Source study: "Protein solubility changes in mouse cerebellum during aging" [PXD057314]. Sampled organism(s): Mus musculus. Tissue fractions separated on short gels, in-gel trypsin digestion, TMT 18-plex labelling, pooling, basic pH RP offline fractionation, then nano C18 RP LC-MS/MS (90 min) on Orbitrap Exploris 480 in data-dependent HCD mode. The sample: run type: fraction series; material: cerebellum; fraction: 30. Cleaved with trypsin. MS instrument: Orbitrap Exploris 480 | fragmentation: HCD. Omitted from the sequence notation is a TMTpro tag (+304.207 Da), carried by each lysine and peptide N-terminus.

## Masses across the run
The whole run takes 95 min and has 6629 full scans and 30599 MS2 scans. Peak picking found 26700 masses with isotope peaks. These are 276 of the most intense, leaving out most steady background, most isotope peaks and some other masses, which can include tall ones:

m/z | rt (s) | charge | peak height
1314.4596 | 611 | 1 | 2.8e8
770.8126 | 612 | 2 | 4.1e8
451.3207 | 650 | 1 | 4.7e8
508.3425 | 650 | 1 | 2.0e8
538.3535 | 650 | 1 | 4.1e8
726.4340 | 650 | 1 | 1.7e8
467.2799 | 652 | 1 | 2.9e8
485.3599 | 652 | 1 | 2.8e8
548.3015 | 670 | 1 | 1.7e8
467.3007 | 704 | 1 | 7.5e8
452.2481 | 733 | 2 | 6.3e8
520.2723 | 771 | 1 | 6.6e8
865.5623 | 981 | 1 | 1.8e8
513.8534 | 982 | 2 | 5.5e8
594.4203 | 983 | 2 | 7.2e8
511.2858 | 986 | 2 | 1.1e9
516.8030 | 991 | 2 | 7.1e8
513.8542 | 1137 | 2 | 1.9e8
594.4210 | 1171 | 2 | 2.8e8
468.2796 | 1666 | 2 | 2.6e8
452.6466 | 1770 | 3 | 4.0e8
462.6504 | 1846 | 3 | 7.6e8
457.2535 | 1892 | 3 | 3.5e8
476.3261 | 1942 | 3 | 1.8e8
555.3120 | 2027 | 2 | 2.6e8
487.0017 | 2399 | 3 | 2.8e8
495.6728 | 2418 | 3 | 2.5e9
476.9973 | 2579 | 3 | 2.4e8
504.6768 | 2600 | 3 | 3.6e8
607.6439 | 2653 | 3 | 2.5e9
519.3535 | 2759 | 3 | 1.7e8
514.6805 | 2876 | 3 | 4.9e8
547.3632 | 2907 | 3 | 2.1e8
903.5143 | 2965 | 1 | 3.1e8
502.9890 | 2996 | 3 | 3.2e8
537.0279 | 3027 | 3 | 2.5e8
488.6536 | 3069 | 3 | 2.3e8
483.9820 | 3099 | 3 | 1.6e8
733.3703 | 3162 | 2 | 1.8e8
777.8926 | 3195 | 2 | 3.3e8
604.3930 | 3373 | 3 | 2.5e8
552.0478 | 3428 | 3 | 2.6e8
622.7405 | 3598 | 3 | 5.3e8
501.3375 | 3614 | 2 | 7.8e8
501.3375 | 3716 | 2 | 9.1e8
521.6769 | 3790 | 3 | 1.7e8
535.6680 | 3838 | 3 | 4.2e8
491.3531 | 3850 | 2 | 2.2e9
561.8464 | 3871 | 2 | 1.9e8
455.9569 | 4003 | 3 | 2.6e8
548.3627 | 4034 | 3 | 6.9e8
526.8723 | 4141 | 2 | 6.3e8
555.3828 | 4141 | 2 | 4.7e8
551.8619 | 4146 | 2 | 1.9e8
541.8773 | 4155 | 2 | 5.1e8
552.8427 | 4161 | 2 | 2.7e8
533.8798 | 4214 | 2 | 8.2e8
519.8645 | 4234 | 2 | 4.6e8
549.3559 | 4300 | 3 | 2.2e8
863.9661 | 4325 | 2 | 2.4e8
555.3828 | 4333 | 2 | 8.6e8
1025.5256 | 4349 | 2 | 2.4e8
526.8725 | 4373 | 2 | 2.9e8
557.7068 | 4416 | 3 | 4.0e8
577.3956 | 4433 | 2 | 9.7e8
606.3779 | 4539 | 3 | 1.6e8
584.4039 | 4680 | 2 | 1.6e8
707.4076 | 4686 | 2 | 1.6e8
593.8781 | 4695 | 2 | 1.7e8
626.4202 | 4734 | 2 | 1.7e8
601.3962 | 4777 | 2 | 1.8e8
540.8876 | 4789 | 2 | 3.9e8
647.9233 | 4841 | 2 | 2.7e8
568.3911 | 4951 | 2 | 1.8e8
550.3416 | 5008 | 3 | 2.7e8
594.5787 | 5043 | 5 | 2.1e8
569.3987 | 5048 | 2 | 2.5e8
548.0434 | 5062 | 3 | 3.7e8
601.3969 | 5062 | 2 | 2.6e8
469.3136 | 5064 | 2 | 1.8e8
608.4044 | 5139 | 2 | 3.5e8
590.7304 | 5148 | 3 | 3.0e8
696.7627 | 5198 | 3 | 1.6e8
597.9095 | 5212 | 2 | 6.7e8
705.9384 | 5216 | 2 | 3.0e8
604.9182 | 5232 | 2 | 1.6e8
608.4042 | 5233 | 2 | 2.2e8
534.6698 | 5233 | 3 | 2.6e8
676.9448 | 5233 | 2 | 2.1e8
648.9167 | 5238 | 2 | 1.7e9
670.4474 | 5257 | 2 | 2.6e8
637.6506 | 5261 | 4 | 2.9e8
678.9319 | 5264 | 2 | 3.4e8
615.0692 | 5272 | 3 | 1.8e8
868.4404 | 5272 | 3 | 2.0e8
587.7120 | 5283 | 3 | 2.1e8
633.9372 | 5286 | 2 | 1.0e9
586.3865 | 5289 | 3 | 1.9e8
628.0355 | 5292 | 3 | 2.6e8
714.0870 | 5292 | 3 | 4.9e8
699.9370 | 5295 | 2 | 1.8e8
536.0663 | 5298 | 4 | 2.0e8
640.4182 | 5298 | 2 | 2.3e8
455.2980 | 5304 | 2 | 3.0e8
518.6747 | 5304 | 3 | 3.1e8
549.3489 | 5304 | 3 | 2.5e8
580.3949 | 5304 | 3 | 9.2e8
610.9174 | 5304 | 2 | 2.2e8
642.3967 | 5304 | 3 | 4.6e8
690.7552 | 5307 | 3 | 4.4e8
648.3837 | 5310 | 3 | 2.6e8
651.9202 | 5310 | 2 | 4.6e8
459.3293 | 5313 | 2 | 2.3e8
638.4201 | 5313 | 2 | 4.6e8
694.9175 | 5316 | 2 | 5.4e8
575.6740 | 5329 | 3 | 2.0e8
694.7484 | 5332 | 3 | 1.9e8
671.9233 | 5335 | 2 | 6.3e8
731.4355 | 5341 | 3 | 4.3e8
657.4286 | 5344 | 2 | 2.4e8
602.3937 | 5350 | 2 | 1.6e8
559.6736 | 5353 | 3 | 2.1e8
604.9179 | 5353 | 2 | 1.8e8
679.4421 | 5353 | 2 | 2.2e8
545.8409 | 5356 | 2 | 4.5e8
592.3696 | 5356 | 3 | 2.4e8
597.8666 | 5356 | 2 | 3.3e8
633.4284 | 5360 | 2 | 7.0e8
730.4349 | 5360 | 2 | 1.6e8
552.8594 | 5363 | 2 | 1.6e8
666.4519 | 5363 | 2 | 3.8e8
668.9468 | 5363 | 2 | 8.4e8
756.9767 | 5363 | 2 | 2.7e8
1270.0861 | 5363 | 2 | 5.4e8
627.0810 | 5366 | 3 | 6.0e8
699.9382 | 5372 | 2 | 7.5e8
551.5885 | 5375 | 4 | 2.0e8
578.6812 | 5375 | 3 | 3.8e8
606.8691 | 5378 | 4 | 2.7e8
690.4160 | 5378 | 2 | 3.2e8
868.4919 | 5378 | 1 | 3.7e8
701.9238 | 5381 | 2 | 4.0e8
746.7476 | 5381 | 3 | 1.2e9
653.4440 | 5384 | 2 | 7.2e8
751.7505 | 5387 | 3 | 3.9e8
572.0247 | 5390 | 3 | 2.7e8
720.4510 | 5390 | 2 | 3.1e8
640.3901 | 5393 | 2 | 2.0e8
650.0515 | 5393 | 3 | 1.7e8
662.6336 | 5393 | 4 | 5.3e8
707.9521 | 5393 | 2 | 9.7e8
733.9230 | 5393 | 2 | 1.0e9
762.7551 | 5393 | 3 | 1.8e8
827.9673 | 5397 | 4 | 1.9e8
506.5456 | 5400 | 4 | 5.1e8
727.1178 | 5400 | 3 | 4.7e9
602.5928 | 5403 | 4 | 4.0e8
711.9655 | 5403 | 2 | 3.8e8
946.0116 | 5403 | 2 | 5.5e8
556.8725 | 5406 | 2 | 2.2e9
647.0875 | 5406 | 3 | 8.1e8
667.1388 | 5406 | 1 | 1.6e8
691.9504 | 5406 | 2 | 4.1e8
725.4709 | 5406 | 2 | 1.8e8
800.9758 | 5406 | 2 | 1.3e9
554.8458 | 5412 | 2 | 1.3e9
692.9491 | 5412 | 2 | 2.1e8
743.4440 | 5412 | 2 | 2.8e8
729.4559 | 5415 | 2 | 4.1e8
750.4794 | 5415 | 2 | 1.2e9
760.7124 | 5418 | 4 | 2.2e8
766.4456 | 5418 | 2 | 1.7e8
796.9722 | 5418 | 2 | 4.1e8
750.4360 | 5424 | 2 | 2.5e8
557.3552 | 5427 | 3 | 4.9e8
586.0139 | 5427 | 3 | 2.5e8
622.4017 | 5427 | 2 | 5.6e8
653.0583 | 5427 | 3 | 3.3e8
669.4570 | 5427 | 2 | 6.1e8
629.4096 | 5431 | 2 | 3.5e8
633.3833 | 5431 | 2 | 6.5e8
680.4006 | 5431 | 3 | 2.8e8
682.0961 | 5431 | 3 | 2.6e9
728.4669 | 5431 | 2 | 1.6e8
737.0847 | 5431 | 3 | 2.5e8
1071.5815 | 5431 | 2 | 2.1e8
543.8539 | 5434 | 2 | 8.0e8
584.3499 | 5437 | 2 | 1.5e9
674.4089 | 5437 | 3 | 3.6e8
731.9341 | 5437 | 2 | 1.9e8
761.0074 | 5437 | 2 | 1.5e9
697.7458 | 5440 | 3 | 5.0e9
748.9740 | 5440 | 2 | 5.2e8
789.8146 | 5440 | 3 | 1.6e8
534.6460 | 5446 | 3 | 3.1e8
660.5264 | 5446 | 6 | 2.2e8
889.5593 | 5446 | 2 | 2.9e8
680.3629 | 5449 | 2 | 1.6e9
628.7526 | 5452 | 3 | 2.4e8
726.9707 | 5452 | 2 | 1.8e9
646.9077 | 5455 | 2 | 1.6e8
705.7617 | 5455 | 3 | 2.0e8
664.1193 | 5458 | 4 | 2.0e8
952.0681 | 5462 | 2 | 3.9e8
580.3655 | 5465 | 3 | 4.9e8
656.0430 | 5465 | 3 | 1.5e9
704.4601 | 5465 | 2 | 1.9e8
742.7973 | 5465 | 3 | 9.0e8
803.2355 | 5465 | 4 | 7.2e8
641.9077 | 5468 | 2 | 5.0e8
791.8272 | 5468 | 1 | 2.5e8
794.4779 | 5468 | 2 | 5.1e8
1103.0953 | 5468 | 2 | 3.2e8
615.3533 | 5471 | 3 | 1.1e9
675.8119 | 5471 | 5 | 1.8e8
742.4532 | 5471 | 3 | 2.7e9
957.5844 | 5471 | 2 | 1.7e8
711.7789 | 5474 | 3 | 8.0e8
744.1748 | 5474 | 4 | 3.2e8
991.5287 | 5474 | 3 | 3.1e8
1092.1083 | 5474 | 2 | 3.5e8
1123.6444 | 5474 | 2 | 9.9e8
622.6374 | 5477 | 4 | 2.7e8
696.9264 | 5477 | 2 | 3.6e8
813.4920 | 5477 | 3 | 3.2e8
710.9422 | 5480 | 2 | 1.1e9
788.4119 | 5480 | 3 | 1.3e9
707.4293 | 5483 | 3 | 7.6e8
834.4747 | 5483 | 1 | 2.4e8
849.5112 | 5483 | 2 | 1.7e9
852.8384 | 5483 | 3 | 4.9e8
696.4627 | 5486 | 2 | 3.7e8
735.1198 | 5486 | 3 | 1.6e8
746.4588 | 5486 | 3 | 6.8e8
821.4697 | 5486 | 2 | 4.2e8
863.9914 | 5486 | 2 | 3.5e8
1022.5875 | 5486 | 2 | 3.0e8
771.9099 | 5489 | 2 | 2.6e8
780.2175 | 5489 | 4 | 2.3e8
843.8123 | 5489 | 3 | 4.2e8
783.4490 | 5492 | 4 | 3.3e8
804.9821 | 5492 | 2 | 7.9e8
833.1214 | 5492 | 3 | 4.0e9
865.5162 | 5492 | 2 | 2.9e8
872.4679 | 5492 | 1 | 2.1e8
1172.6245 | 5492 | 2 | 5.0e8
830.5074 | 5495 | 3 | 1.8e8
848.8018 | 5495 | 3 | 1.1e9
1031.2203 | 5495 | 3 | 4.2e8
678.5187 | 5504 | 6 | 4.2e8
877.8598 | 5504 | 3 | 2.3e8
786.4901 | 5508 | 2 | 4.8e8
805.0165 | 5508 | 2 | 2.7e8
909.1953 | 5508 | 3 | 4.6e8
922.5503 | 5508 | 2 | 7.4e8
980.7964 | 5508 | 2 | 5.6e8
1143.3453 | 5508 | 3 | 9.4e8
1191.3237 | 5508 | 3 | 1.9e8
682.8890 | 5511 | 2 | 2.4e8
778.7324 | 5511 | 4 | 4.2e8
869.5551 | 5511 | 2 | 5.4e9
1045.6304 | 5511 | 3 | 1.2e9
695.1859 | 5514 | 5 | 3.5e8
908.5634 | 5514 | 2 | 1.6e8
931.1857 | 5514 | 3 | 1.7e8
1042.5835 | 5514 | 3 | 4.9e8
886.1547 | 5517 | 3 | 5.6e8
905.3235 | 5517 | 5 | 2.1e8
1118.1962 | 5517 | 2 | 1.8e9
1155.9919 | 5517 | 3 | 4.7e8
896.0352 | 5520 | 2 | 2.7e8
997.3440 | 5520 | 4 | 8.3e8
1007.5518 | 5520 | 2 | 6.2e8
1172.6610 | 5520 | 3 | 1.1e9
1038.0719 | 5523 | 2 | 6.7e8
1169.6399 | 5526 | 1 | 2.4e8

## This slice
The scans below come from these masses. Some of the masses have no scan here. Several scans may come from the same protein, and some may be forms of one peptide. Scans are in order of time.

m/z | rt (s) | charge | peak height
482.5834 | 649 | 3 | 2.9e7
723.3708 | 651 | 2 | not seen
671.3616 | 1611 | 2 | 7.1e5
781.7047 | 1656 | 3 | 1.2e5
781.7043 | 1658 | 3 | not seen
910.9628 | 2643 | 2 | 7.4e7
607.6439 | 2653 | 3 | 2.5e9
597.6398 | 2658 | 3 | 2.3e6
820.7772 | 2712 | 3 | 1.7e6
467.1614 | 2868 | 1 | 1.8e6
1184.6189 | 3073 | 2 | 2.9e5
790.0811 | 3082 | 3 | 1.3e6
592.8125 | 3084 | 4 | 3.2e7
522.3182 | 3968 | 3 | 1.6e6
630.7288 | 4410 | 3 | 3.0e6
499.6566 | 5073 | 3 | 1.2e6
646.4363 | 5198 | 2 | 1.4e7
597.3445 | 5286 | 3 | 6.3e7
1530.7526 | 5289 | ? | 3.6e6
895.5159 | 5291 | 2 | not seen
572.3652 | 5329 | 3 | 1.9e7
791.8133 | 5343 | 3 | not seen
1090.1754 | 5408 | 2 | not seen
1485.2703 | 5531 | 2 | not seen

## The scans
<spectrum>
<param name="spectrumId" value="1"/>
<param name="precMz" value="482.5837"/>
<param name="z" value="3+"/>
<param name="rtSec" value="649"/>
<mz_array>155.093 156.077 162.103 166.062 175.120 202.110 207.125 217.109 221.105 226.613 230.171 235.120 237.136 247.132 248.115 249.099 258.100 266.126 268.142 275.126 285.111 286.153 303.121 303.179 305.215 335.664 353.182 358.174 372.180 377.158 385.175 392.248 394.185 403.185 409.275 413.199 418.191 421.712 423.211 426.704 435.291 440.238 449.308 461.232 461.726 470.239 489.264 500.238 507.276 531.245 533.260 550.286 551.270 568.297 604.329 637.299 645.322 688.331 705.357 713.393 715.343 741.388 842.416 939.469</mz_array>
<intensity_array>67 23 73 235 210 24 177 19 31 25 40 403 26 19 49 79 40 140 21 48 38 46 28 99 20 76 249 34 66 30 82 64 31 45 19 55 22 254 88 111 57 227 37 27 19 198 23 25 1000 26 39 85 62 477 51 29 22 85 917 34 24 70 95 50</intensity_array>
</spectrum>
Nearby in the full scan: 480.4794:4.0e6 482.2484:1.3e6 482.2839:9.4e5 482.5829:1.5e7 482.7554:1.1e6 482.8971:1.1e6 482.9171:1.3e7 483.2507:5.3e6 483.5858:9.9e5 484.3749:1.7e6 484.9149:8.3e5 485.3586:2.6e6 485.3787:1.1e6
Peaks accounted for: y1 (175.120); internal PH-CO (207.125); internal PH (235.120); internal HH-CO (247.132); internal HQ (266.126); internal HH (275.126); y2-NH3 (286.153); y2 (303.179); whole tag (305.215); y5^2 (353.182); internal PHH (372.180); b1 (392.248); internal QHQ (394.185); internal HHQ (403.185); y6-NH3^2 (413.199); y6^2 (421.712); y3-NH3 (423.211); y3 (440.238); y7-NH3^2 (461.726); y7^2 (470.239); b2-H2O (489.264); internal PHHQ (500.238); b2 (507.276); internal HQHQ (531.245); y4-H2O (550.286); y4-NH3 (551.270); y4 (568.297); b3 (604.329); internal PHHQH (637.299); y5-NH3 (688.331); y5 (705.357); a4 (713.393); b4 (741.388); y6 (842.416); y7 (939.469)
Proposed sequence: SDPHHQHQR (0.99)

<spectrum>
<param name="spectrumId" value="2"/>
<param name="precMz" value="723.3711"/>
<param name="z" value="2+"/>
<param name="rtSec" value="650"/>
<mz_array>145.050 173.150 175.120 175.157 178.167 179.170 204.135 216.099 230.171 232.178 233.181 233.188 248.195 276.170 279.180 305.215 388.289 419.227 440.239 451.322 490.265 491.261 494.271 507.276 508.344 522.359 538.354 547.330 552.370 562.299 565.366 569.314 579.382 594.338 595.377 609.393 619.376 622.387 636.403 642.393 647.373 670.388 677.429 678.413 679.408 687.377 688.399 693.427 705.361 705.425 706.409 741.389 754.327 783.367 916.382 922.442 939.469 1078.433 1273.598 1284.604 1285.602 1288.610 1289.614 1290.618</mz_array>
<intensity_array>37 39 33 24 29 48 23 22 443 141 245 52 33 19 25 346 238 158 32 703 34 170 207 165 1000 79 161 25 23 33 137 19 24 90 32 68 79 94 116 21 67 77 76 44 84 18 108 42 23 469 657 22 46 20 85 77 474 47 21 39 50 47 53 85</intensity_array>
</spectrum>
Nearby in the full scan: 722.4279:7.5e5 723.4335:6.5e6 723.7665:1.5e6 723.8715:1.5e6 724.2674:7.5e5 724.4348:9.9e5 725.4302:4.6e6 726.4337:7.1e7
The same neutral mass as scan 1, at another charge and at about the same time. Shared peaks include that scan's b2, b4, y1, y3, y5 and y7.
Peaks accounted for: y1 (175.120); whole tag (305.215); y3 (440.239); b2 (507.276); y5 (705.361); b4 (741.389); y7-NH3 (922.442); y7 (939.469)
Proposed sequence: SDPHHQHQR (0.90)

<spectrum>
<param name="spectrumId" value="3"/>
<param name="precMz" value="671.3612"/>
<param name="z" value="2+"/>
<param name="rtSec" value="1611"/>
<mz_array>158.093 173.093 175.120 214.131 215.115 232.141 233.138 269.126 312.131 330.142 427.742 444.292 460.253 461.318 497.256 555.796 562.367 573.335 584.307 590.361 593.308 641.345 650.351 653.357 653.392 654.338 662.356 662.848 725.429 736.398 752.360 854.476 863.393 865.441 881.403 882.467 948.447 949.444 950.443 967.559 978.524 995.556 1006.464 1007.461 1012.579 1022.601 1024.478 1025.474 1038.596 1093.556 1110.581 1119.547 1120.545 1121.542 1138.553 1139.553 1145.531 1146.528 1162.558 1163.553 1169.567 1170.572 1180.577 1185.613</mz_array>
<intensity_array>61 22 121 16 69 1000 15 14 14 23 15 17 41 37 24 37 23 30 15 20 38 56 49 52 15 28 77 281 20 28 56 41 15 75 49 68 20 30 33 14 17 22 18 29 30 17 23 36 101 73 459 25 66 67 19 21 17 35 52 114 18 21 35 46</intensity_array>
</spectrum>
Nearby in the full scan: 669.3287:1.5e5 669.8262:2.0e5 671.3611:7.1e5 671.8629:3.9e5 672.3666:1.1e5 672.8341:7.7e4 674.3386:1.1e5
Peaks accounted for: y1-NH3 (158.093); y1 (175.120); y2-H2O (214.131); y2-NH3 (215.115); y2 (232.141); y3-NH3 (330.142); y4 (460.253); b1 (461.318); b6^2 (555.796); a2 (562.367); b2-NH3 (573.335); b7^2 (584.307); b2 (590.361); p-H2O^2 (662.356); p-NH3^2 (662.848); a3 (725.429); b3-NH3 (736.398); y6 (752.360); a4 (854.476); y7-H2O (863.393); b4-NH3 (865.441); y7 (881.403); b4 (882.467); a5 (967.559); b5-NH3 (978.524); b5 (995.556); b6-NH3 (1093.556); b6 (1110.581)
Proposed sequence: REYEIDGR (0.99)

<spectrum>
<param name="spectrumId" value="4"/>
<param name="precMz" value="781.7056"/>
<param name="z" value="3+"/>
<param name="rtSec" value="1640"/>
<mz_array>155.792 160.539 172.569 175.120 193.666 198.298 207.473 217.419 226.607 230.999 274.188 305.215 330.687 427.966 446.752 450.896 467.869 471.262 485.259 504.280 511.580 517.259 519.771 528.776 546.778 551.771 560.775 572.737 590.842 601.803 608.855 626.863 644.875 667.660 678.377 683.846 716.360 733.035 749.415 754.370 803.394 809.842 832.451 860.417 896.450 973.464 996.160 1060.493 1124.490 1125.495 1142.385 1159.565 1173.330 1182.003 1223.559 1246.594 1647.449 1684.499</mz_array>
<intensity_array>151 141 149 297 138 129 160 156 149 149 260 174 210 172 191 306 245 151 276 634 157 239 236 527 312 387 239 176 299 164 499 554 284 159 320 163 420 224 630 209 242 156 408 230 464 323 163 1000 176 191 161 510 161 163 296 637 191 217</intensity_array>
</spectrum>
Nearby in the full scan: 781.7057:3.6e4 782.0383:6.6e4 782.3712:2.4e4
Peaks accounted for: y1 (175.120); y2 (274.188); whole tag (305.215); y4 (504.280); b7^2 (517.259); b8-H2O^2 (551.771); b8^2 (560.775); b4 (678.377); y6 (716.360); b5 (749.415); y7 (803.394); b6-CH4SO (832.451); b6 (896.450); y9-CH4SO (973.464); y10-CH4SO (1060.493); y10 (1124.490); y10 M+1 (1125.495); y11-CH4SO (1159.565); y11 (1223.559); y12-CH4SO (1246.594)
Proposed sequence: AQSSAM(ox)HSVSSM(ox)SPDTEVR (0.99)

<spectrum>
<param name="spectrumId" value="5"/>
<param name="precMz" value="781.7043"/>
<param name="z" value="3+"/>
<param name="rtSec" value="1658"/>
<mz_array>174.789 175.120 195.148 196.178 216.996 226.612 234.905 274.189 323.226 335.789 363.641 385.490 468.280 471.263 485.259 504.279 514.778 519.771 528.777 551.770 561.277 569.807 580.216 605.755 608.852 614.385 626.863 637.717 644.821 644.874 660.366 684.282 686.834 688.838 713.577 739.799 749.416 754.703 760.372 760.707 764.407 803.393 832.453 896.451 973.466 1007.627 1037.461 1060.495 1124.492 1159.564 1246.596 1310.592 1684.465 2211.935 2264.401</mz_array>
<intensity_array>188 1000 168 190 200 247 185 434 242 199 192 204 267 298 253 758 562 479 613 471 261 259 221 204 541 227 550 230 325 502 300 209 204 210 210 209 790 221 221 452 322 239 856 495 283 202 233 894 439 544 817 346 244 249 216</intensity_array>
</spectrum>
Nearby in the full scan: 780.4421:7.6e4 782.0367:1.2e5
The same precursor as scan 4 and at about the same time. The peaks in common include scan 4's b5, b6, y1, y2, y4, y7 and y10.
Peaks accounted for: y1 (175.120); y2 (274.189); y4 (504.279); b8-H2O^2 (551.770); b10-H2O^2 (644.821); b4-H2O (660.366); b5 (749.416); p-CH4SO^3 (760.372); p-CH4SO^3 M+1 (760.707); y7 (803.393); b6-CH4SO (832.453); b6 (896.451); y9-CH4SO (973.466); y9 (1037.461); y10-CH4SO (1060.495); y10 (1124.492); y11-CH4SO (1159.564); y12-CH4SO (1246.596); y12 (1310.592)
Proposed sequence: AQSSAM(ox)HSVSSM(ox)SPDTEVR (0.99)

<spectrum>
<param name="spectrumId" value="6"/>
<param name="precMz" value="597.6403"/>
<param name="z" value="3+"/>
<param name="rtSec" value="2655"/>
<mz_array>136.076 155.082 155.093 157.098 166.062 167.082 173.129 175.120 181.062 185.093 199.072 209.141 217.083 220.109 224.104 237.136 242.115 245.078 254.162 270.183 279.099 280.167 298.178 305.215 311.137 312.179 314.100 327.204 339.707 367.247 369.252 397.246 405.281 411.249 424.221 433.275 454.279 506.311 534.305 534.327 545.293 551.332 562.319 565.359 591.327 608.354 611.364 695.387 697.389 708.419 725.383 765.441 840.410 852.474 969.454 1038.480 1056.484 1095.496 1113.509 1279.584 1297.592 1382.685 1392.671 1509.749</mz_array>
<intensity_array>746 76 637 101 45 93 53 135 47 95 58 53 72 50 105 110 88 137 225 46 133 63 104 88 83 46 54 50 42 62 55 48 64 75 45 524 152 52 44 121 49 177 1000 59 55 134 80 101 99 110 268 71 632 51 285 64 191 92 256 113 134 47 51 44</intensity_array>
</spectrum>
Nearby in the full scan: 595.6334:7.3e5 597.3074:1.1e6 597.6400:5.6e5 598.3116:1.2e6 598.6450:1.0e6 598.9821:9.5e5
Peaks accounted for: Y immonium (136.076); internal GP (155.082); internal PS-CO (157.098); internal PS-H2O (167.082); y1 (175.120); internal PS (185.093); internal VH-CO (209.141); internal DE-CO (217.083); internal GPS-H2O (224.104); internal VH (237.136); internal GPS (242.115); internal DE (245.078); internal YD (279.099); internal PSI-H2O (280.167); internal PSI (298.178); whole tag (305.215); y2 (312.179); internal PSIV (397.246); a1 (405.281); y3 (411.249); b1 (433.275); internal PSIVH (534.305); a2 (534.327); b2-NH3 (545.293); b2 (562.319); y5 (611.364); a3 (697.389); y6 (708.419); b3 (725.383); y7 (765.441); b4 (840.410); b5 (969.454)
Proposed sequence: QEYDEGGPSIVHR (0.99)

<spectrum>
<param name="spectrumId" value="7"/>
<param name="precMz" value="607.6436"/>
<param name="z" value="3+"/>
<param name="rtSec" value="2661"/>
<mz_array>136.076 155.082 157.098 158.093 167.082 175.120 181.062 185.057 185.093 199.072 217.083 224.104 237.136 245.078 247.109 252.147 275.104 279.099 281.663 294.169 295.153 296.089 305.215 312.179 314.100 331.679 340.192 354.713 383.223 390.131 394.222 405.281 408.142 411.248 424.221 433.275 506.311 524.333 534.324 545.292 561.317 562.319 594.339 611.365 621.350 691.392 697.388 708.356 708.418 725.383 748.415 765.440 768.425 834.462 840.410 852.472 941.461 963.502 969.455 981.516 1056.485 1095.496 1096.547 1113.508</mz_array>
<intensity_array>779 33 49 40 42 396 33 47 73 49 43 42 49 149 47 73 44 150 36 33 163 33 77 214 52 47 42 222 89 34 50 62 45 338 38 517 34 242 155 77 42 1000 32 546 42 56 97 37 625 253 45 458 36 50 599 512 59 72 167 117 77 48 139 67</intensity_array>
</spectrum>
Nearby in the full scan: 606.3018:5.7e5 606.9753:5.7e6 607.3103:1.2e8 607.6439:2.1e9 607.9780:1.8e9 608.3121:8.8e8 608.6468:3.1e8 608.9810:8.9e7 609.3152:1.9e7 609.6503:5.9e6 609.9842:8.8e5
Peaks accounted for: Y immonium (136.076); internal GP (155.082); internal PS-CO (157.098); y1-NH3 (158.093); internal PS-H2O (167.082); y1 (175.120); internal PS (185.093); internal ES-H2O (199.072); internal ES (217.083); internal VH (237.136); internal DE (245.078); internal YD (279.099); y2-H2O (294.169); y2-NH3 (295.153); whole tag (305.215); y2 (312.179); y6^2 (354.713); y7^2 (383.223); internal EYD-H2O (390.131); y3-NH3 (394.222); a1 (405.281); internal EYD (408.142); y3 (411.248); b1 (433.275); y4 (524.333); a2 (534.324); b2-NH3 (545.292); b2 (562.319); y5-NH3 (594.339); y5 (611.365); y6-NH3 (691.392); a3 (697.388); b3-NH3 (708.356); y6 (708.418); b3 (725.383); y7-NH3 (748.415); y7 (765.440); y8-H2O (834.462); b4 (840.410); y8 (852.472); a5 (941.461); y9-H2O (963.502); b5 (969.455); y9 (981.516); b6 (1056.485); b7-H2O (1095.496); y10 (1096.547); b7 (1113.508)
Proposed sequence: QEYDESGPSIVHR (0.99)

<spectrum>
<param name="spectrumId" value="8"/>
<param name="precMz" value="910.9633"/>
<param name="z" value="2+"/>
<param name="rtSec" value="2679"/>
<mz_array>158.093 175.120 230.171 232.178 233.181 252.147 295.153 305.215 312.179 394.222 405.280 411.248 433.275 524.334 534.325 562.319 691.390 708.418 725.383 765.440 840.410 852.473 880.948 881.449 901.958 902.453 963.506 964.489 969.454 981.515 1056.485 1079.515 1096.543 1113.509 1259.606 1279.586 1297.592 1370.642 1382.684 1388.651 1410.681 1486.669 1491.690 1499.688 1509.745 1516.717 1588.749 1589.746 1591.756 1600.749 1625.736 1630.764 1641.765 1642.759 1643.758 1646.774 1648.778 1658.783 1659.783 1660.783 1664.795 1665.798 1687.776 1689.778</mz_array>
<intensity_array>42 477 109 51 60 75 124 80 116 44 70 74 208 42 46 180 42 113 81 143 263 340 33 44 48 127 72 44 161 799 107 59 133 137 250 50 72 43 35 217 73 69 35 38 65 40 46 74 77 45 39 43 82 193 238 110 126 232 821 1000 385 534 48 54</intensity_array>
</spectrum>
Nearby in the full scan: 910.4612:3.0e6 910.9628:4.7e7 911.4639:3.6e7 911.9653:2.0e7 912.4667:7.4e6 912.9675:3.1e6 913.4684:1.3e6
Same neutral mass as scan 7, at another charge and at about the same time. The peaks in common include scan 7's y2, y3, y4, y6, y7, y8, y9 and y10.
Peaks accounted for: y1-NH3 (158.093); y1 (175.120); y2-NH3 (295.153); whole tag (305.215); y2 (312.179); y3-NH3 (394.222); a1 (405.280); y3 (411.248); b1 (433.275); y4 (524.334); a2 (534.325); b2 (562.319); y6-NH3 (691.390); y6 (708.418); b3 (725.383); y7 (765.440); b4 (840.410); y8 (852.473); p-H2O^2 (901.958); p-NH3^2 (902.453); y9-H2O (963.506); y9-NH3 (964.489); b5 (969.454); y9 (981.515); b6 (1056.485); y10-NH3 (1079.515); y10 (1096.543); b7 (1113.509); y11 (1259.606); b9-H2O (1279.586); b9 (1297.592); y12-H2O (1370.642); a10 (1382.684); y12 (1388.651); b10 (1410.681); b11 (1509.745)
Proposed sequence: QEYDESGPSIVHR (0.99)

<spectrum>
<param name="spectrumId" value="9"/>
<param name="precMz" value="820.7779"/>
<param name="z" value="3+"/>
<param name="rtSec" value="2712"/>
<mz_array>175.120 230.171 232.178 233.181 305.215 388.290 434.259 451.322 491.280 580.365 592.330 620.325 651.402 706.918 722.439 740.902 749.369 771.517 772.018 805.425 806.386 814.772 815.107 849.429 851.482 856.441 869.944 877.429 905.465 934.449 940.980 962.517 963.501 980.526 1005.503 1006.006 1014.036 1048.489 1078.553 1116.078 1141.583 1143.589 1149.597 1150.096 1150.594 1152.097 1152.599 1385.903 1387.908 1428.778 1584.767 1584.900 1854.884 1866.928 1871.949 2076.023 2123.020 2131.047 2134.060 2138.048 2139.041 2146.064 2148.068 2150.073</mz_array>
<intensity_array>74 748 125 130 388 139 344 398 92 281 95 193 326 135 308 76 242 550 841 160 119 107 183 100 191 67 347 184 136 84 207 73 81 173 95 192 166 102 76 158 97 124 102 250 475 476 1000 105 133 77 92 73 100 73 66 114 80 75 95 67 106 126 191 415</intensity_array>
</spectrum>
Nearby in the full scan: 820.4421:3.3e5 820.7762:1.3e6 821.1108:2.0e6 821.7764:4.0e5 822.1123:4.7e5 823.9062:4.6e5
Peaks accounted for: whole tag (305.215); b1 (434.259); y1 (451.322); b2 (491.280); y2 (580.365); a3 (592.330); b3 (620.325); y3 (651.402); y7^2 (706.918); y4 (722.439); b9^2 (740.902); b4 (749.369); b10^2 (805.425); b5 (806.386); p-H2O^3 (814.772); p-NH3^3 (815.107); a6 (849.429); y5 (851.482); b11^2 (869.944); b6 (877.429); b12^2 (905.465); b7 (934.449); b13^2 (940.980); y6-H2O (962.517); y6-NH3 (963.501); y6 (980.526); b14^2 (1005.503); b14^2 M+1 (1006.006); y14^2 (1014.036); b8 (1048.489)
Proposed sequence: EGEEGAGNKEEAAEK (0.99)

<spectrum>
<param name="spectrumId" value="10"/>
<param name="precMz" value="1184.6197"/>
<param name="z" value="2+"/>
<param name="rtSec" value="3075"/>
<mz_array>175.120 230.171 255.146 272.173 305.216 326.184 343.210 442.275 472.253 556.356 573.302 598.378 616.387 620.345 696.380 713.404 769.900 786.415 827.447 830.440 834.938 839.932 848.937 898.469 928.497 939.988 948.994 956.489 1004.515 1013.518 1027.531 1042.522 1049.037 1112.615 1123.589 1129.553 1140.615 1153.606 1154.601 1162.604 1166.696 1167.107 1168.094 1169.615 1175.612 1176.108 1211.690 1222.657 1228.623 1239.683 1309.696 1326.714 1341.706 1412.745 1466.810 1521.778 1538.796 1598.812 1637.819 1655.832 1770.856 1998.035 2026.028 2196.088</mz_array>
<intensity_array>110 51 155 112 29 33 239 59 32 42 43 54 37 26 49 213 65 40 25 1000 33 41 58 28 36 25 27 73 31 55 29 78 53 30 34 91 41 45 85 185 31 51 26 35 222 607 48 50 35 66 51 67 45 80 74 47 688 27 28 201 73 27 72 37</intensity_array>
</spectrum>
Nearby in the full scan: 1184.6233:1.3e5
Peaks accounted for: y1 (175.120); y2-NH3 (255.146); y2 (272.173); whole tag (305.216); y3-NH3 (326.184); y3 (343.210); b1 (442.275); y4 (472.253); y5 (573.302); b2 (598.378); b3-NH3 (696.380); b3 (713.404); b12^2 (769.900); b5 (827.447); y8 (830.440); b14-H2O^2 (839.932); b14^2 (848.937); b15^2 (898.469); a6 (928.497); b16-H2O^2 (939.988); b16^2 (948.994); b6 (956.489); b17-H2O^2 (1004.515); b17^2 (1013.518); b7 (1027.531); y10 (1042.522); b18^2 (1049.037); a8 (1112.615); b8-NH3 (1123.589); y11 (1129.553); b8 (1140.615); p-H2O^2 (1175.612); p-NH3^2 (1176.108); a9 (1211.690); b9-NH3 (1222.657); y12 (1228.623); b9 (1239.683); b10-NH3 (1309.696); b10 (1326.714); y13 (1341.706); y14 (1412.745); b12-NH3 (1521.778); b12 (1538.796); y16 (1598.812); y17-H2O (1637.819); y17 (1655.832); y18 (1770.856); a17 (1998.035); b17 (2026.028)
Proposed sequence: HRDGGEALVSPDGTVTEAPR (0.99)

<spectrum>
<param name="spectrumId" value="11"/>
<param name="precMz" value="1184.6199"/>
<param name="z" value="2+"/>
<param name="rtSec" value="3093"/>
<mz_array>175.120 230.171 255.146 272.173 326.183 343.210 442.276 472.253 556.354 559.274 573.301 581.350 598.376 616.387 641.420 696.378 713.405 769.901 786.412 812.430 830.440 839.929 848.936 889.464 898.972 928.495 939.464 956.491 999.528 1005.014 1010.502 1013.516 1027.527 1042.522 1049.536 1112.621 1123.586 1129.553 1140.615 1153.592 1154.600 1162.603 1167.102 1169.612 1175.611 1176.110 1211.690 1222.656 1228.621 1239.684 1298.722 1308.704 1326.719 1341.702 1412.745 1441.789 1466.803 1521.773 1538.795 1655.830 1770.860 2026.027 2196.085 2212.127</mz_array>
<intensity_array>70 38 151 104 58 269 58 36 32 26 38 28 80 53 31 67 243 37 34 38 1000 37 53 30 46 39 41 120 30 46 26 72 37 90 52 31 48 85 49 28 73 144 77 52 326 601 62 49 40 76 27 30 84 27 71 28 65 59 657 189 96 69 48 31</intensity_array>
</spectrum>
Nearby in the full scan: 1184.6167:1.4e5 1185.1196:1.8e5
Same precursor as scan 10 and at about the same time. Recurring here: that scan's y8, y10, y11, y12, y13, y14, y17 and y18.
Peaks accounted for: y1 (175.120); y2-NH3 (255.146); y2 (272.173); y3-NH3 (326.183); y3 (343.210); b1 (442.276); y4 (472.253); y5 (573.301); b2-NH3 (581.350); b2 (598.376); b3-NH3 (696.378); b3 (713.405); b12^2 (769.901); y8-H2O (812.430); y8 (830.440); b14-H2O^2 (839.929); b14^2 (848.936); b15-H2O^2 (889.464); a6 (928.495); b6-NH3 (939.464); b6 (956.491); a7 (999.528); b7-NH3 (1010.502); b17^2 (1013.516); b7 (1027.527); y10 (1042.522); a8 (1112.621); b8-NH3 (1123.586); y11 (1129.553); b8 (1140.615); p-H2O^2 (1175.611); p-NH3^2 (1176.110); a9 (1211.690); b9-NH3 (1222.656); y12 (1228.621); b9 (1239.684); a10 (1298.722); b10-H2O (1308.704); b10 (1326.719); y13 (1341.702); y14 (1412.745); b12-NH3 (1521.773); b12 (1538.795); y17 (1655.830); y18 (1770.860); b17 (2026.027)
Proposed sequence: HRDGGEALVSPDGTVTEAPR (0.99)

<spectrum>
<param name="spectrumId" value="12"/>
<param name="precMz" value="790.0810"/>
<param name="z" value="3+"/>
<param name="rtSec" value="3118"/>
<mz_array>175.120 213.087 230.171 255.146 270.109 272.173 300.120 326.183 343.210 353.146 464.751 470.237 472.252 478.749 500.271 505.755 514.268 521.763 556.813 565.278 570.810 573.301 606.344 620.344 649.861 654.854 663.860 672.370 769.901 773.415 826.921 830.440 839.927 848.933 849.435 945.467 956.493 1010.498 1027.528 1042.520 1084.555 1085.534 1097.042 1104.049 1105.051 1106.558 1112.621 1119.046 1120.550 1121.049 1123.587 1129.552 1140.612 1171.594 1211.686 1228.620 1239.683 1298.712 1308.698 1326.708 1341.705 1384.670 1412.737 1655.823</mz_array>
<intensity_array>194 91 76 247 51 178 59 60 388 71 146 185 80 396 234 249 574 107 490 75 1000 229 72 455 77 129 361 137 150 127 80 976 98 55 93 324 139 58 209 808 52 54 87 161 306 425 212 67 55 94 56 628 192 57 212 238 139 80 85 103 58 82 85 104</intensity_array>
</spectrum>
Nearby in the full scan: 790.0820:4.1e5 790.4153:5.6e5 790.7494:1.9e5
Same neutral mass as scan 10, in a different charge state. Recurring here: that scan's y5, y8, y10, y11, y12, y13, y14 and y17.
Peaks accounted for: y1 (175.120); internal PD (213.087); y2-NH3 (255.146); internal PDG (270.109); y2 (272.173); internal SPD (300.120); y3-NH3 (326.183); y3 (343.210); b6-NH3^2 (470.237); y4 (472.252); b6^2 (478.749); b7-NH3^2 (505.755); b7^2 (514.268); y10^2 (521.763); y11^2 (565.278); b8^2 (570.810); y5 (573.301); b9^2 (620.344); b10-H2O^2 (654.854); b10^2 (663.860); y6 (672.370); b12^2 (769.901); y7 (773.415); y8 (830.440); b14-H2O^2 (839.927); b14^2 (848.933); b14^2 M+1 (849.435); y9 (945.467); b6 (956.493); b7-NH3 (1010.498); b7 (1027.528); y10 (1042.520); a8 (1112.621); b8-NH3 (1123.587); y11 (1129.552); b8 (1140.612); a9 (1211.686); y12 (1228.620); b9 (1239.683); a10 (1298.712); b10-H2O (1308.698); b10 (1326.708); y13 (1341.705); y14 (1412.737); y17 (1655.823)
Proposed sequence: HRDGGEALVSPDGTVTEAPR (0.99)

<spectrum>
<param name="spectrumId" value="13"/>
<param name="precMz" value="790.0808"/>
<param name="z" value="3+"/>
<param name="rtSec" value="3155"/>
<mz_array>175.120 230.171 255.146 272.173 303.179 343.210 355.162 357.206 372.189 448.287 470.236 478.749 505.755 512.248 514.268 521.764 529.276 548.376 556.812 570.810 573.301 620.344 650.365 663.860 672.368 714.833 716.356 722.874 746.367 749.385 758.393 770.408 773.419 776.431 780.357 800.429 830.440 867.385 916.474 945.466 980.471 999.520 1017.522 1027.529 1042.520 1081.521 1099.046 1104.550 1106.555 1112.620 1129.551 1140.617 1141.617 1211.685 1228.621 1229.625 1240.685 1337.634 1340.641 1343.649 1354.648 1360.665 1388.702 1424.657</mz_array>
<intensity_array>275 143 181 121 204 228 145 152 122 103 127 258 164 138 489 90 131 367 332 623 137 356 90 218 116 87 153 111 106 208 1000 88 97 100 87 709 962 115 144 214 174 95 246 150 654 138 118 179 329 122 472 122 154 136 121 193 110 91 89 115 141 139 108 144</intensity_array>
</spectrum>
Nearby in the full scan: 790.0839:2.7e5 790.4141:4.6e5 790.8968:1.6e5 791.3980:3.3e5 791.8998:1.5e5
Same precursor as scan 12. The peaks in common include scan 12's y6, y7, y8, y9, y10, y10^2, y11 and y12.
Peaks accounted for: y1 (175.120); y2-NH3 (255.146); y2 (272.173); y3 (343.210); b3^2 (357.206); b6-NH3^2 (470.236); b6^2 (478.749); b7-NH3^2 (505.755); b7^2 (514.268); y10^2 (521.764); b8^2 (570.810); y5 (573.301); b9^2 (620.344); b10^2 (663.860); y6 (672.368); y7 (773.419); y8 (830.440); y9 (945.466); b7 (1027.529); y10 (1042.520); a8 (1112.620); y11 (1129.551); b8 (1140.617); b8 M+1 (1141.617); y12 (1228.621)
Proposed sequence: HRDGGEALVSPDGTVTEAPR (0.99)

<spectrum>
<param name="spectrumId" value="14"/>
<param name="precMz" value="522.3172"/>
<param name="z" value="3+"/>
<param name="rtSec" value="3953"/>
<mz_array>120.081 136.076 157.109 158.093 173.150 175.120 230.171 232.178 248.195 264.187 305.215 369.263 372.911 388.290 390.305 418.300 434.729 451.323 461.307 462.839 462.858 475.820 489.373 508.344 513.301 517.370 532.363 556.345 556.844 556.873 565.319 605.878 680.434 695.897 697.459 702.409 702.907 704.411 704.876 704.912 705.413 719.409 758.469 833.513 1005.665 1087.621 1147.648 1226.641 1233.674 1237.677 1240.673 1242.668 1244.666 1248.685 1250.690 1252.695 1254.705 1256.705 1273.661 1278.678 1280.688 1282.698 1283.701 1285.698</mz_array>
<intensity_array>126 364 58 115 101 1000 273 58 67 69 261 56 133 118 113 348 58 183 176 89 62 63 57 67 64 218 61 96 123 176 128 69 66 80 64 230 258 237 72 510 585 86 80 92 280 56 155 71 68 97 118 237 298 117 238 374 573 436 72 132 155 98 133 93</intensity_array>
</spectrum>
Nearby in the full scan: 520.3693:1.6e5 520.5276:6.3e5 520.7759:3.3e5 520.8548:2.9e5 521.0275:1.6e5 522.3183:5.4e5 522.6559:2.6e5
Peaks accounted for: Y immonium (136.076); y1-H2O (157.109); y1-NH3 (158.093); y1 (175.120); whole tag (305.215); a1 (390.305); b1 (418.300); a2 (489.373); b2 (517.370); b4^2 (556.873); y6-H2O^2 (565.319); b3 (680.434); y6 (1147.648)
Proposed sequence: LVYKYDR (0.95)

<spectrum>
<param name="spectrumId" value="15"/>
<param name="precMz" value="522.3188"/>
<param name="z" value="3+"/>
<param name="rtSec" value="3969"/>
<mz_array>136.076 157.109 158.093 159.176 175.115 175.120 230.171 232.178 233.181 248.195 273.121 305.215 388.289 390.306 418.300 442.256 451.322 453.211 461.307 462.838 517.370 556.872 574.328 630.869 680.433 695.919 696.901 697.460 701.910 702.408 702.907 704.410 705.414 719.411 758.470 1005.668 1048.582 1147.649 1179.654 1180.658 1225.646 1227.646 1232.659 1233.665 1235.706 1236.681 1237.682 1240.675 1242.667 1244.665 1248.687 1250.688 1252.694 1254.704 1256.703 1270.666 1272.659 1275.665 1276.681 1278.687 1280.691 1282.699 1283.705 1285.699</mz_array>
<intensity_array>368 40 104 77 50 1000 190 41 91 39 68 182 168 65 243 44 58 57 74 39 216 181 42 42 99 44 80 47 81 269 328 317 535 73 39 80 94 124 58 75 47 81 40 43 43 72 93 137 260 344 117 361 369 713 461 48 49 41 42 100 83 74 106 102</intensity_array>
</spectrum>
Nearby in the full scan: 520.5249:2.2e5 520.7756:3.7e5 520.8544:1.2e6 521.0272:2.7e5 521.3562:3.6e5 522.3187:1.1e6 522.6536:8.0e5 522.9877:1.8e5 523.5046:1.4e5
Same precursor as scan 14 and at about the same time. The peaks in common include scan 14's b1, b2, b3, b4^2, y1 and y6.
Peaks accounted for: Y immonium (136.076); y1-H2O (157.109); y1-NH3 (158.093); y1 (175.120); y2-NH3 (273.121); whole tag (305.215); a1 (390.306); b1 (418.300); y3 (453.211); b2 (517.370); b4^2 (556.872); y6^2 (574.328); b3 (680.433); b6^2 (695.919); y5 (1048.582); y6 (1147.649)
Proposed sequence: LVYKYDR (0.95)

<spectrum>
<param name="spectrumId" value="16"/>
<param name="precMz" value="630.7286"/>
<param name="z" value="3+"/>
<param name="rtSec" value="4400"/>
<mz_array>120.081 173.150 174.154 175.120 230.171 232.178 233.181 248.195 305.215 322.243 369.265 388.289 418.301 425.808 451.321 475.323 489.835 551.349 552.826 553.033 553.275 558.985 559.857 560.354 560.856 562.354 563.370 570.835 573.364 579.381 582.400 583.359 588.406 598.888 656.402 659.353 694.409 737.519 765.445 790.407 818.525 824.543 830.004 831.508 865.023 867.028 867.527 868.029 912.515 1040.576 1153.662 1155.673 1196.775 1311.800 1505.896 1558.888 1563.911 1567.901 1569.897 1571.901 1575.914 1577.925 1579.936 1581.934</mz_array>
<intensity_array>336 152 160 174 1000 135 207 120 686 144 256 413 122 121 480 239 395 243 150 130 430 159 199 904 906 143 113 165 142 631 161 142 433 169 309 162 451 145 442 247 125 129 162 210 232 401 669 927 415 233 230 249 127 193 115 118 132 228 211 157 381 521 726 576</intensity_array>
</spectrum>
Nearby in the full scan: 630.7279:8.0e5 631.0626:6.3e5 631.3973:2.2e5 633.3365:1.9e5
Peaks accounted for: F immonium (120.081); whole tag (305.215); b1^2 (369.265); b2^2 (425.808); y1 (451.321); b3^2 (489.835); y2-NH3 (562.354); b4^2 (563.370); y2 (579.381); b5^2 (598.888); b6^2 (656.402); y3 (694.409); b1 (737.519); y4 (765.445); y5 (912.515); y6 (1040.576); y7 (1153.662); b5 (1196.775); b6 (1311.800)
Proposed sequence: KIQFADQK (0.99)

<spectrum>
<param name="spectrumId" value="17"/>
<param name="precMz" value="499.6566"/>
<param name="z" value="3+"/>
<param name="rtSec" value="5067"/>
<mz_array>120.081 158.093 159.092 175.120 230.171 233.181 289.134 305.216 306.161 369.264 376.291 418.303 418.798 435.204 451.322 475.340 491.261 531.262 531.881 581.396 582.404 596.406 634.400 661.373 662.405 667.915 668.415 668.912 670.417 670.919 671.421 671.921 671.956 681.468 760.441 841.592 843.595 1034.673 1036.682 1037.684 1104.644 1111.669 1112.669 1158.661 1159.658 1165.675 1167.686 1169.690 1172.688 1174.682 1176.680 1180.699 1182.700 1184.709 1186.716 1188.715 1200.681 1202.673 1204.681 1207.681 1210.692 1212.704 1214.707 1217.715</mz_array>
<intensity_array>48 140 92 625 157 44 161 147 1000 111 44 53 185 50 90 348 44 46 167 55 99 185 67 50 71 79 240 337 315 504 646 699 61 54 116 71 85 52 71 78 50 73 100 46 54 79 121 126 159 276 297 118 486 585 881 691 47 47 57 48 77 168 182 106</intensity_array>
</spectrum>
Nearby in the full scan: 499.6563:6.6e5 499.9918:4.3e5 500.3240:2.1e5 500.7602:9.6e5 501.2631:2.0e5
Peaks accounted for: y1-NH3 (158.093); y1 (175.120); y2-NH3 (289.134); whole tag (305.216); y2 (306.161); b1^2 (369.264); b2^2 (418.798); y3 (435.204); b3^2 (475.340); y4-NH3 (531.262); b4^2 (531.881); b5^2 (596.406); y5 (661.373); y6 (760.441)
Proposed sequence: KVLLEMR (0.85) / KVILEMR (0.15)

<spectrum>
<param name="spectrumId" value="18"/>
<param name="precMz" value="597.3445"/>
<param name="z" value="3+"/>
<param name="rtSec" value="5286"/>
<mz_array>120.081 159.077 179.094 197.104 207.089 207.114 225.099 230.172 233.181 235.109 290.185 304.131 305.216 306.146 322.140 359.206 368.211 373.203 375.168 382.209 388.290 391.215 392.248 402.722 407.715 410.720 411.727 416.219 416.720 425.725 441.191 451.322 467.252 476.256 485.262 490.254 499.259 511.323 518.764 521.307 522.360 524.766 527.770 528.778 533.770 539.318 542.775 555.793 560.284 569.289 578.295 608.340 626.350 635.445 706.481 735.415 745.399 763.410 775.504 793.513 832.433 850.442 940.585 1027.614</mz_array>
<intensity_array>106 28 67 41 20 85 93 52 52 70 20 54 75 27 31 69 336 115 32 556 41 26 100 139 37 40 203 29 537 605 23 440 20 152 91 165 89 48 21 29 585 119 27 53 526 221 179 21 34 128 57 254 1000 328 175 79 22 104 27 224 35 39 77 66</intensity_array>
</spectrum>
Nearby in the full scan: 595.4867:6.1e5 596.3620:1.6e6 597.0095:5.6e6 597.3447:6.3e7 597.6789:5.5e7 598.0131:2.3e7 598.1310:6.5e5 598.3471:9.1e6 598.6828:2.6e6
Peaks accounted for: F immonium (120.081); internal SA (159.077); internal SH-CO (197.104); internal SH-H2O (207.089); internal FS-CO (207.114); internal SH (225.099); internal FS (235.109); internal SFS-H2O (304.131); whole tag (305.216); internal FSA (306.146); internal SFS (322.140); b4-H2O^2 (373.203); b4^2 (382.209); b1 (392.248); b5-H2O^2 (416.720); b5^2 (425.725); y1 (451.322); b6-H2O^2 (490.254); b6^2 (499.259); a2 (511.323); b2-H2O (521.307); y2 (522.360); b7-H2O^2 (533.770); b2 (539.318); b7^2 (542.775); b8-H2O^2 (569.289); b8^2 (578.295); b3-H2O (608.340); b3 (626.350); y3 (635.445); y4 (706.481); a4 (735.415); b4-H2O (745.399); b4 (763.410); y5-H2O (775.504); y5 (793.513); b5-H2O (832.433); b5 (850.442); y6 (940.585); y7 (1027.614)
Proposed sequence: SFSHSFSALAK (0.99)

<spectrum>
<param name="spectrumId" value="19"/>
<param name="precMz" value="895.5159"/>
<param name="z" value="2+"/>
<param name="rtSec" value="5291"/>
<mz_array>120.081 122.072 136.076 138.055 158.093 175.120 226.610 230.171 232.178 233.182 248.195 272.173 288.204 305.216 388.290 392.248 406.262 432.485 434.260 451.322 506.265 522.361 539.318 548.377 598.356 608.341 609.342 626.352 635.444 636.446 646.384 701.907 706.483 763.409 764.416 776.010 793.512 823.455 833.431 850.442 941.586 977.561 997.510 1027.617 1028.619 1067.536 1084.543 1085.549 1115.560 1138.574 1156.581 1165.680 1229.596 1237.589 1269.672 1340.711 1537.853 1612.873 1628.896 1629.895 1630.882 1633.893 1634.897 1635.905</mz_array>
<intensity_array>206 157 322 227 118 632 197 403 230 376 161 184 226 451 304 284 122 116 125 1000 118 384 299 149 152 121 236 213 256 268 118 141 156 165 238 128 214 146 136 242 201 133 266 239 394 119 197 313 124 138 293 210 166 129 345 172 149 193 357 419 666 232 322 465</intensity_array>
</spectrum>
The same neutral mass as scan 18, in a different charge state and at about the same time. Recurring here: that scan's b4, b5, y1, y2, y3, y4, y5 and y7.
Peaks accounted for: F immonium (120.081); whole tag (305.216); b1 (392.248); y1 (451.322); y2 (522.361); b2 (539.318); a3 (598.356); b3-H2O (608.341); b3 (626.352); y3 (635.444); y4 (706.483); b4 (763.409); y5 (793.512); b5 (850.442); b6 (997.510); y7 (1027.617); b7 (1084.543)
Proposed sequence: SFSHSFSALAK (0.99)

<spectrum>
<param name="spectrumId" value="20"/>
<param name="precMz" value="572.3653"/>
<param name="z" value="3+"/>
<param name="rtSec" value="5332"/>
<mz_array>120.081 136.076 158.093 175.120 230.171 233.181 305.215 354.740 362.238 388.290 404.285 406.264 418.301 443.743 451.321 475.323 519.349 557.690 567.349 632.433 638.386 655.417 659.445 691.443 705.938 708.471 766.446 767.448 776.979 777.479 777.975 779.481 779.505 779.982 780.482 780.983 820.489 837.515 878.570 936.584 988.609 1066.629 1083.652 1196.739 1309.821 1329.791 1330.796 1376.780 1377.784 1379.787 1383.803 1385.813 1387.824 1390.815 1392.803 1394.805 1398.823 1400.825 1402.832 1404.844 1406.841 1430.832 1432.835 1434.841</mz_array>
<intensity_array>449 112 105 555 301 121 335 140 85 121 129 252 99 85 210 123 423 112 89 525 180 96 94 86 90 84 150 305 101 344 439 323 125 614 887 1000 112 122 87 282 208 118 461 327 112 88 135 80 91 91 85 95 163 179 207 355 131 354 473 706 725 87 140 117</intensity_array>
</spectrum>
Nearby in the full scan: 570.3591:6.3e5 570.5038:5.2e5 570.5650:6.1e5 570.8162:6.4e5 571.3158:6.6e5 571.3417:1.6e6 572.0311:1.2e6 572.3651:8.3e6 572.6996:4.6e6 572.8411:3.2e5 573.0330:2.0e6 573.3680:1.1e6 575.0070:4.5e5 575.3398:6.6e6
Peaks accounted for: F immonium (120.081); y1-NH3 (158.093); y1 (175.120); whole tag (305.215); y3^2 (354.740); b1 (406.264); b2 (519.349); b3 (632.433); y8^2 (655.417); y3-NH3 (691.443); y3 (708.471); b4 (779.505); y4-NH3 (820.489); y4 (837.515); b5 (878.570); y5 (936.584); y6-NH3 (1066.629); y6 (1083.652); y7 (1196.739); y8 (1309.821)
Proposed sequence: TIIFVETKR (0.99)

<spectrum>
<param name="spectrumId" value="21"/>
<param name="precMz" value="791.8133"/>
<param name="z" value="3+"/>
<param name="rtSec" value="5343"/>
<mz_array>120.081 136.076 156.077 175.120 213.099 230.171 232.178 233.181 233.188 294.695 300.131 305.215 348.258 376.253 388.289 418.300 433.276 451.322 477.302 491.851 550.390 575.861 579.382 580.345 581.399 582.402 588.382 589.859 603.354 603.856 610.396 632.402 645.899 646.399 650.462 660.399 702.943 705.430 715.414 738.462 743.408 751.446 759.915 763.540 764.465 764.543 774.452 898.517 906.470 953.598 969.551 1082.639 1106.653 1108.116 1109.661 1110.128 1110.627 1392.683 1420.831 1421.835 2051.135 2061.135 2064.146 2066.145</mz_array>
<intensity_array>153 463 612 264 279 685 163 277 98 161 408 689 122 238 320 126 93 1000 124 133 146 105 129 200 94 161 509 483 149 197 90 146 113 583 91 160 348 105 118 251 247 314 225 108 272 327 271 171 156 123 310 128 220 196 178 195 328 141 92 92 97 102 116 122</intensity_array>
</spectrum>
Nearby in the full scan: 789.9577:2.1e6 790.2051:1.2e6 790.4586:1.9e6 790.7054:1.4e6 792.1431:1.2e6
Peaks accounted for: F immonium (120.081); Y immonium (136.076); y2^2 (294.695); whole tag (305.215); y1 (451.322); b3^2 (477.302); y2 (588.382); b5^2 (589.859); b6^2 (646.399); b7^2 (702.943); b8^2 (738.462); y3 (751.446); y4 (898.517); b3 (953.598); y5 (969.551); y6 (1082.639); y9 (1420.831); y9 M+1 (1421.835)
Proposed sequence: SKEPQLIAFYHK (0.99)

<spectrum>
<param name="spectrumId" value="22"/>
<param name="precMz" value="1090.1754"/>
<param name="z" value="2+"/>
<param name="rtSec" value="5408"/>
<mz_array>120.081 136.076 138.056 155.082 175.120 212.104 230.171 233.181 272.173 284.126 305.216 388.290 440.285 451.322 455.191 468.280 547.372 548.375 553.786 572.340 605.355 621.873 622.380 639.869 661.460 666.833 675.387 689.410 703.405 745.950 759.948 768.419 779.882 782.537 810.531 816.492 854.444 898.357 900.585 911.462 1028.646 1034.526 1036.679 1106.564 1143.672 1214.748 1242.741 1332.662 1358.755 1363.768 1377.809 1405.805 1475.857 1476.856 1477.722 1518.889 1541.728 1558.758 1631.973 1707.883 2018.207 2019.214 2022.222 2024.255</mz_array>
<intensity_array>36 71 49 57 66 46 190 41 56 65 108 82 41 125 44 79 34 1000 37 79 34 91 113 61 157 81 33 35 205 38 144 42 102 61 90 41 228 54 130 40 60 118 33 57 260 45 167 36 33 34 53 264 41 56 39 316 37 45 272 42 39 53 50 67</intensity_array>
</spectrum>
Peaks accounted for: Y immonium (136.076); whole tag (305.216); a1 (440.285); y1 (451.322); b1 (468.280); y2 (548.375); b5^2 (621.873); b5^2 M+1 (622.380); y3 (661.460); b6^2 (703.405); b7^2 (759.948); b8^2 (816.492); b2 (900.585); b3 (1028.646); y6 (1036.679); b4 (1143.672); a5 (1214.748); b5 (1242.741); a6 (1377.809); b6 (1405.805); b7 (1518.889); b8 (1631.973)
Proposed sequence: YKQDVYLLPK (0.99)

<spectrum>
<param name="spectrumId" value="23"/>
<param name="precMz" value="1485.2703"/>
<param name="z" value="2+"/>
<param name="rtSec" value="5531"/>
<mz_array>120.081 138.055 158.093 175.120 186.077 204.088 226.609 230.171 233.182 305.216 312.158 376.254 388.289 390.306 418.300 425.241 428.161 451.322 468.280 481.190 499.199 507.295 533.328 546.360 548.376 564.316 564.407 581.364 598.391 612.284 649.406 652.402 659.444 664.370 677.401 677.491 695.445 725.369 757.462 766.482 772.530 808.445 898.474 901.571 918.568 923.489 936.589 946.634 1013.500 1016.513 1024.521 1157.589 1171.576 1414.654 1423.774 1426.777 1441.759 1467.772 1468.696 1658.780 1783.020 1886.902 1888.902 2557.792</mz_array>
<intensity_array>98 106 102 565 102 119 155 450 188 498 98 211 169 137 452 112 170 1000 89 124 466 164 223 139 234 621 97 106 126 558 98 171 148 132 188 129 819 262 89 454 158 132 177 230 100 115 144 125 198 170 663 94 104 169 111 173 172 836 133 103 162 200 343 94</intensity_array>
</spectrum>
Peaks accounted for: F immonium (120.081); whole tag (305.216); a1 (390.306); b1 (418.300); y1 (451.322); b2 (533.328); y2-NH3 (581.364); y2 (598.391); b3 (664.370); y3 (695.445); y4 (766.482); b5 (898.474); y6 (936.589); b6 (1013.500); b8 (1171.576); b10 (1414.654); b12 (1658.780)
Proposed sequence: IDMYADGTQDLMMMIAVAPFK (0.99)

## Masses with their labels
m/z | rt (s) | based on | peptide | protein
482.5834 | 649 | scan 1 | SDPHHQHQR | Ahcyl2
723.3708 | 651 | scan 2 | SDPHHQHQR | Ahcyl2
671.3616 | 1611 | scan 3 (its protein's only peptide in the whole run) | REYEIDGR | Dlg4 (rests on one peptide)
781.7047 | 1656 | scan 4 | AQSSAM(ox)HSVSSM(ox)SPDTEVR | Ptpn1
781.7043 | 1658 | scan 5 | AQSSAM(ox)HSVSSM(ox)SPDTEVR | Ptpn1
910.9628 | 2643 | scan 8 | QEYDESGPSIVHR | Actg1 (or a close relative)
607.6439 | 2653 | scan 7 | QEYDESGPSIVHR | Actg1 (or a close relative)
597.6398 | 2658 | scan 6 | QEYDEGGPSIVHR | a variant or close relative of Actg1
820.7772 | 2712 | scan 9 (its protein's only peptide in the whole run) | EGEEGAGNKEEAAEK | Pbdc1 (rests on one peptide)
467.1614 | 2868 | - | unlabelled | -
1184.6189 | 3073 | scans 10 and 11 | HRDGGEALVSPDGTVTEAPR | Ahcyl2
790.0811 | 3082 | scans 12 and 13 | HRDGGEALVSPDGTVTEAPR | Ahcyl2
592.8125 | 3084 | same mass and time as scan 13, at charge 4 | HRDGGEALVSPDGTVTEAPR | Ahcyl2
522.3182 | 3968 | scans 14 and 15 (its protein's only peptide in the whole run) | LVYKYDR | Elp1 (rests on one peptide)
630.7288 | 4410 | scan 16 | KIQFADQK | a variant or close relative of Ahcyl2
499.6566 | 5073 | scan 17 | KVLLEMR | Ptpn1 (or a close relative)
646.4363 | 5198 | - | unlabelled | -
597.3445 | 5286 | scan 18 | SFSHSFSALAK | Ncbp1
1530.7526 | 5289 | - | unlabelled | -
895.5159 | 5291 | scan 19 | SFSHSFSALAK | Ncbp1
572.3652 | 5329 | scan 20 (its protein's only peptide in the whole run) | TIIFVETKR | Ddx17 (rests on one peptide)
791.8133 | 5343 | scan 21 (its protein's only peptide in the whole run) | SKEPQLIAFYHK | Slc9a1 (rests on one peptide)
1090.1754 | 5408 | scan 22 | YKQDVYLLPK | Ahcyl2 (or a close relative)
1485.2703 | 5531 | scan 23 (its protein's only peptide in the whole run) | IDMYADGTQDLMMMIAVAPFK | Gsta4 (rests on one peptide)

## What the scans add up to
- Scans 1, 2, 10, 11, 12, 13, 16 and 22: 4 peptides of Putative adenosylhomocysteinase 3 (Ahcyl2, Q68FL4) or of its close relatives.
- Scans 4, 5 and 17: 2 peptides of Tyrosine-protein phosphatase non-receptor type 1 (Ptpn1, P35821). These scans cover residues 248-254 and 352-370 of its 432 residues. 1 of the peptides could also come from a close relative.
- Scans 6, 7 and 8: 2 peptides of Actin, cytoplasmic 2 (Actg1, P63260) or of its close relatives.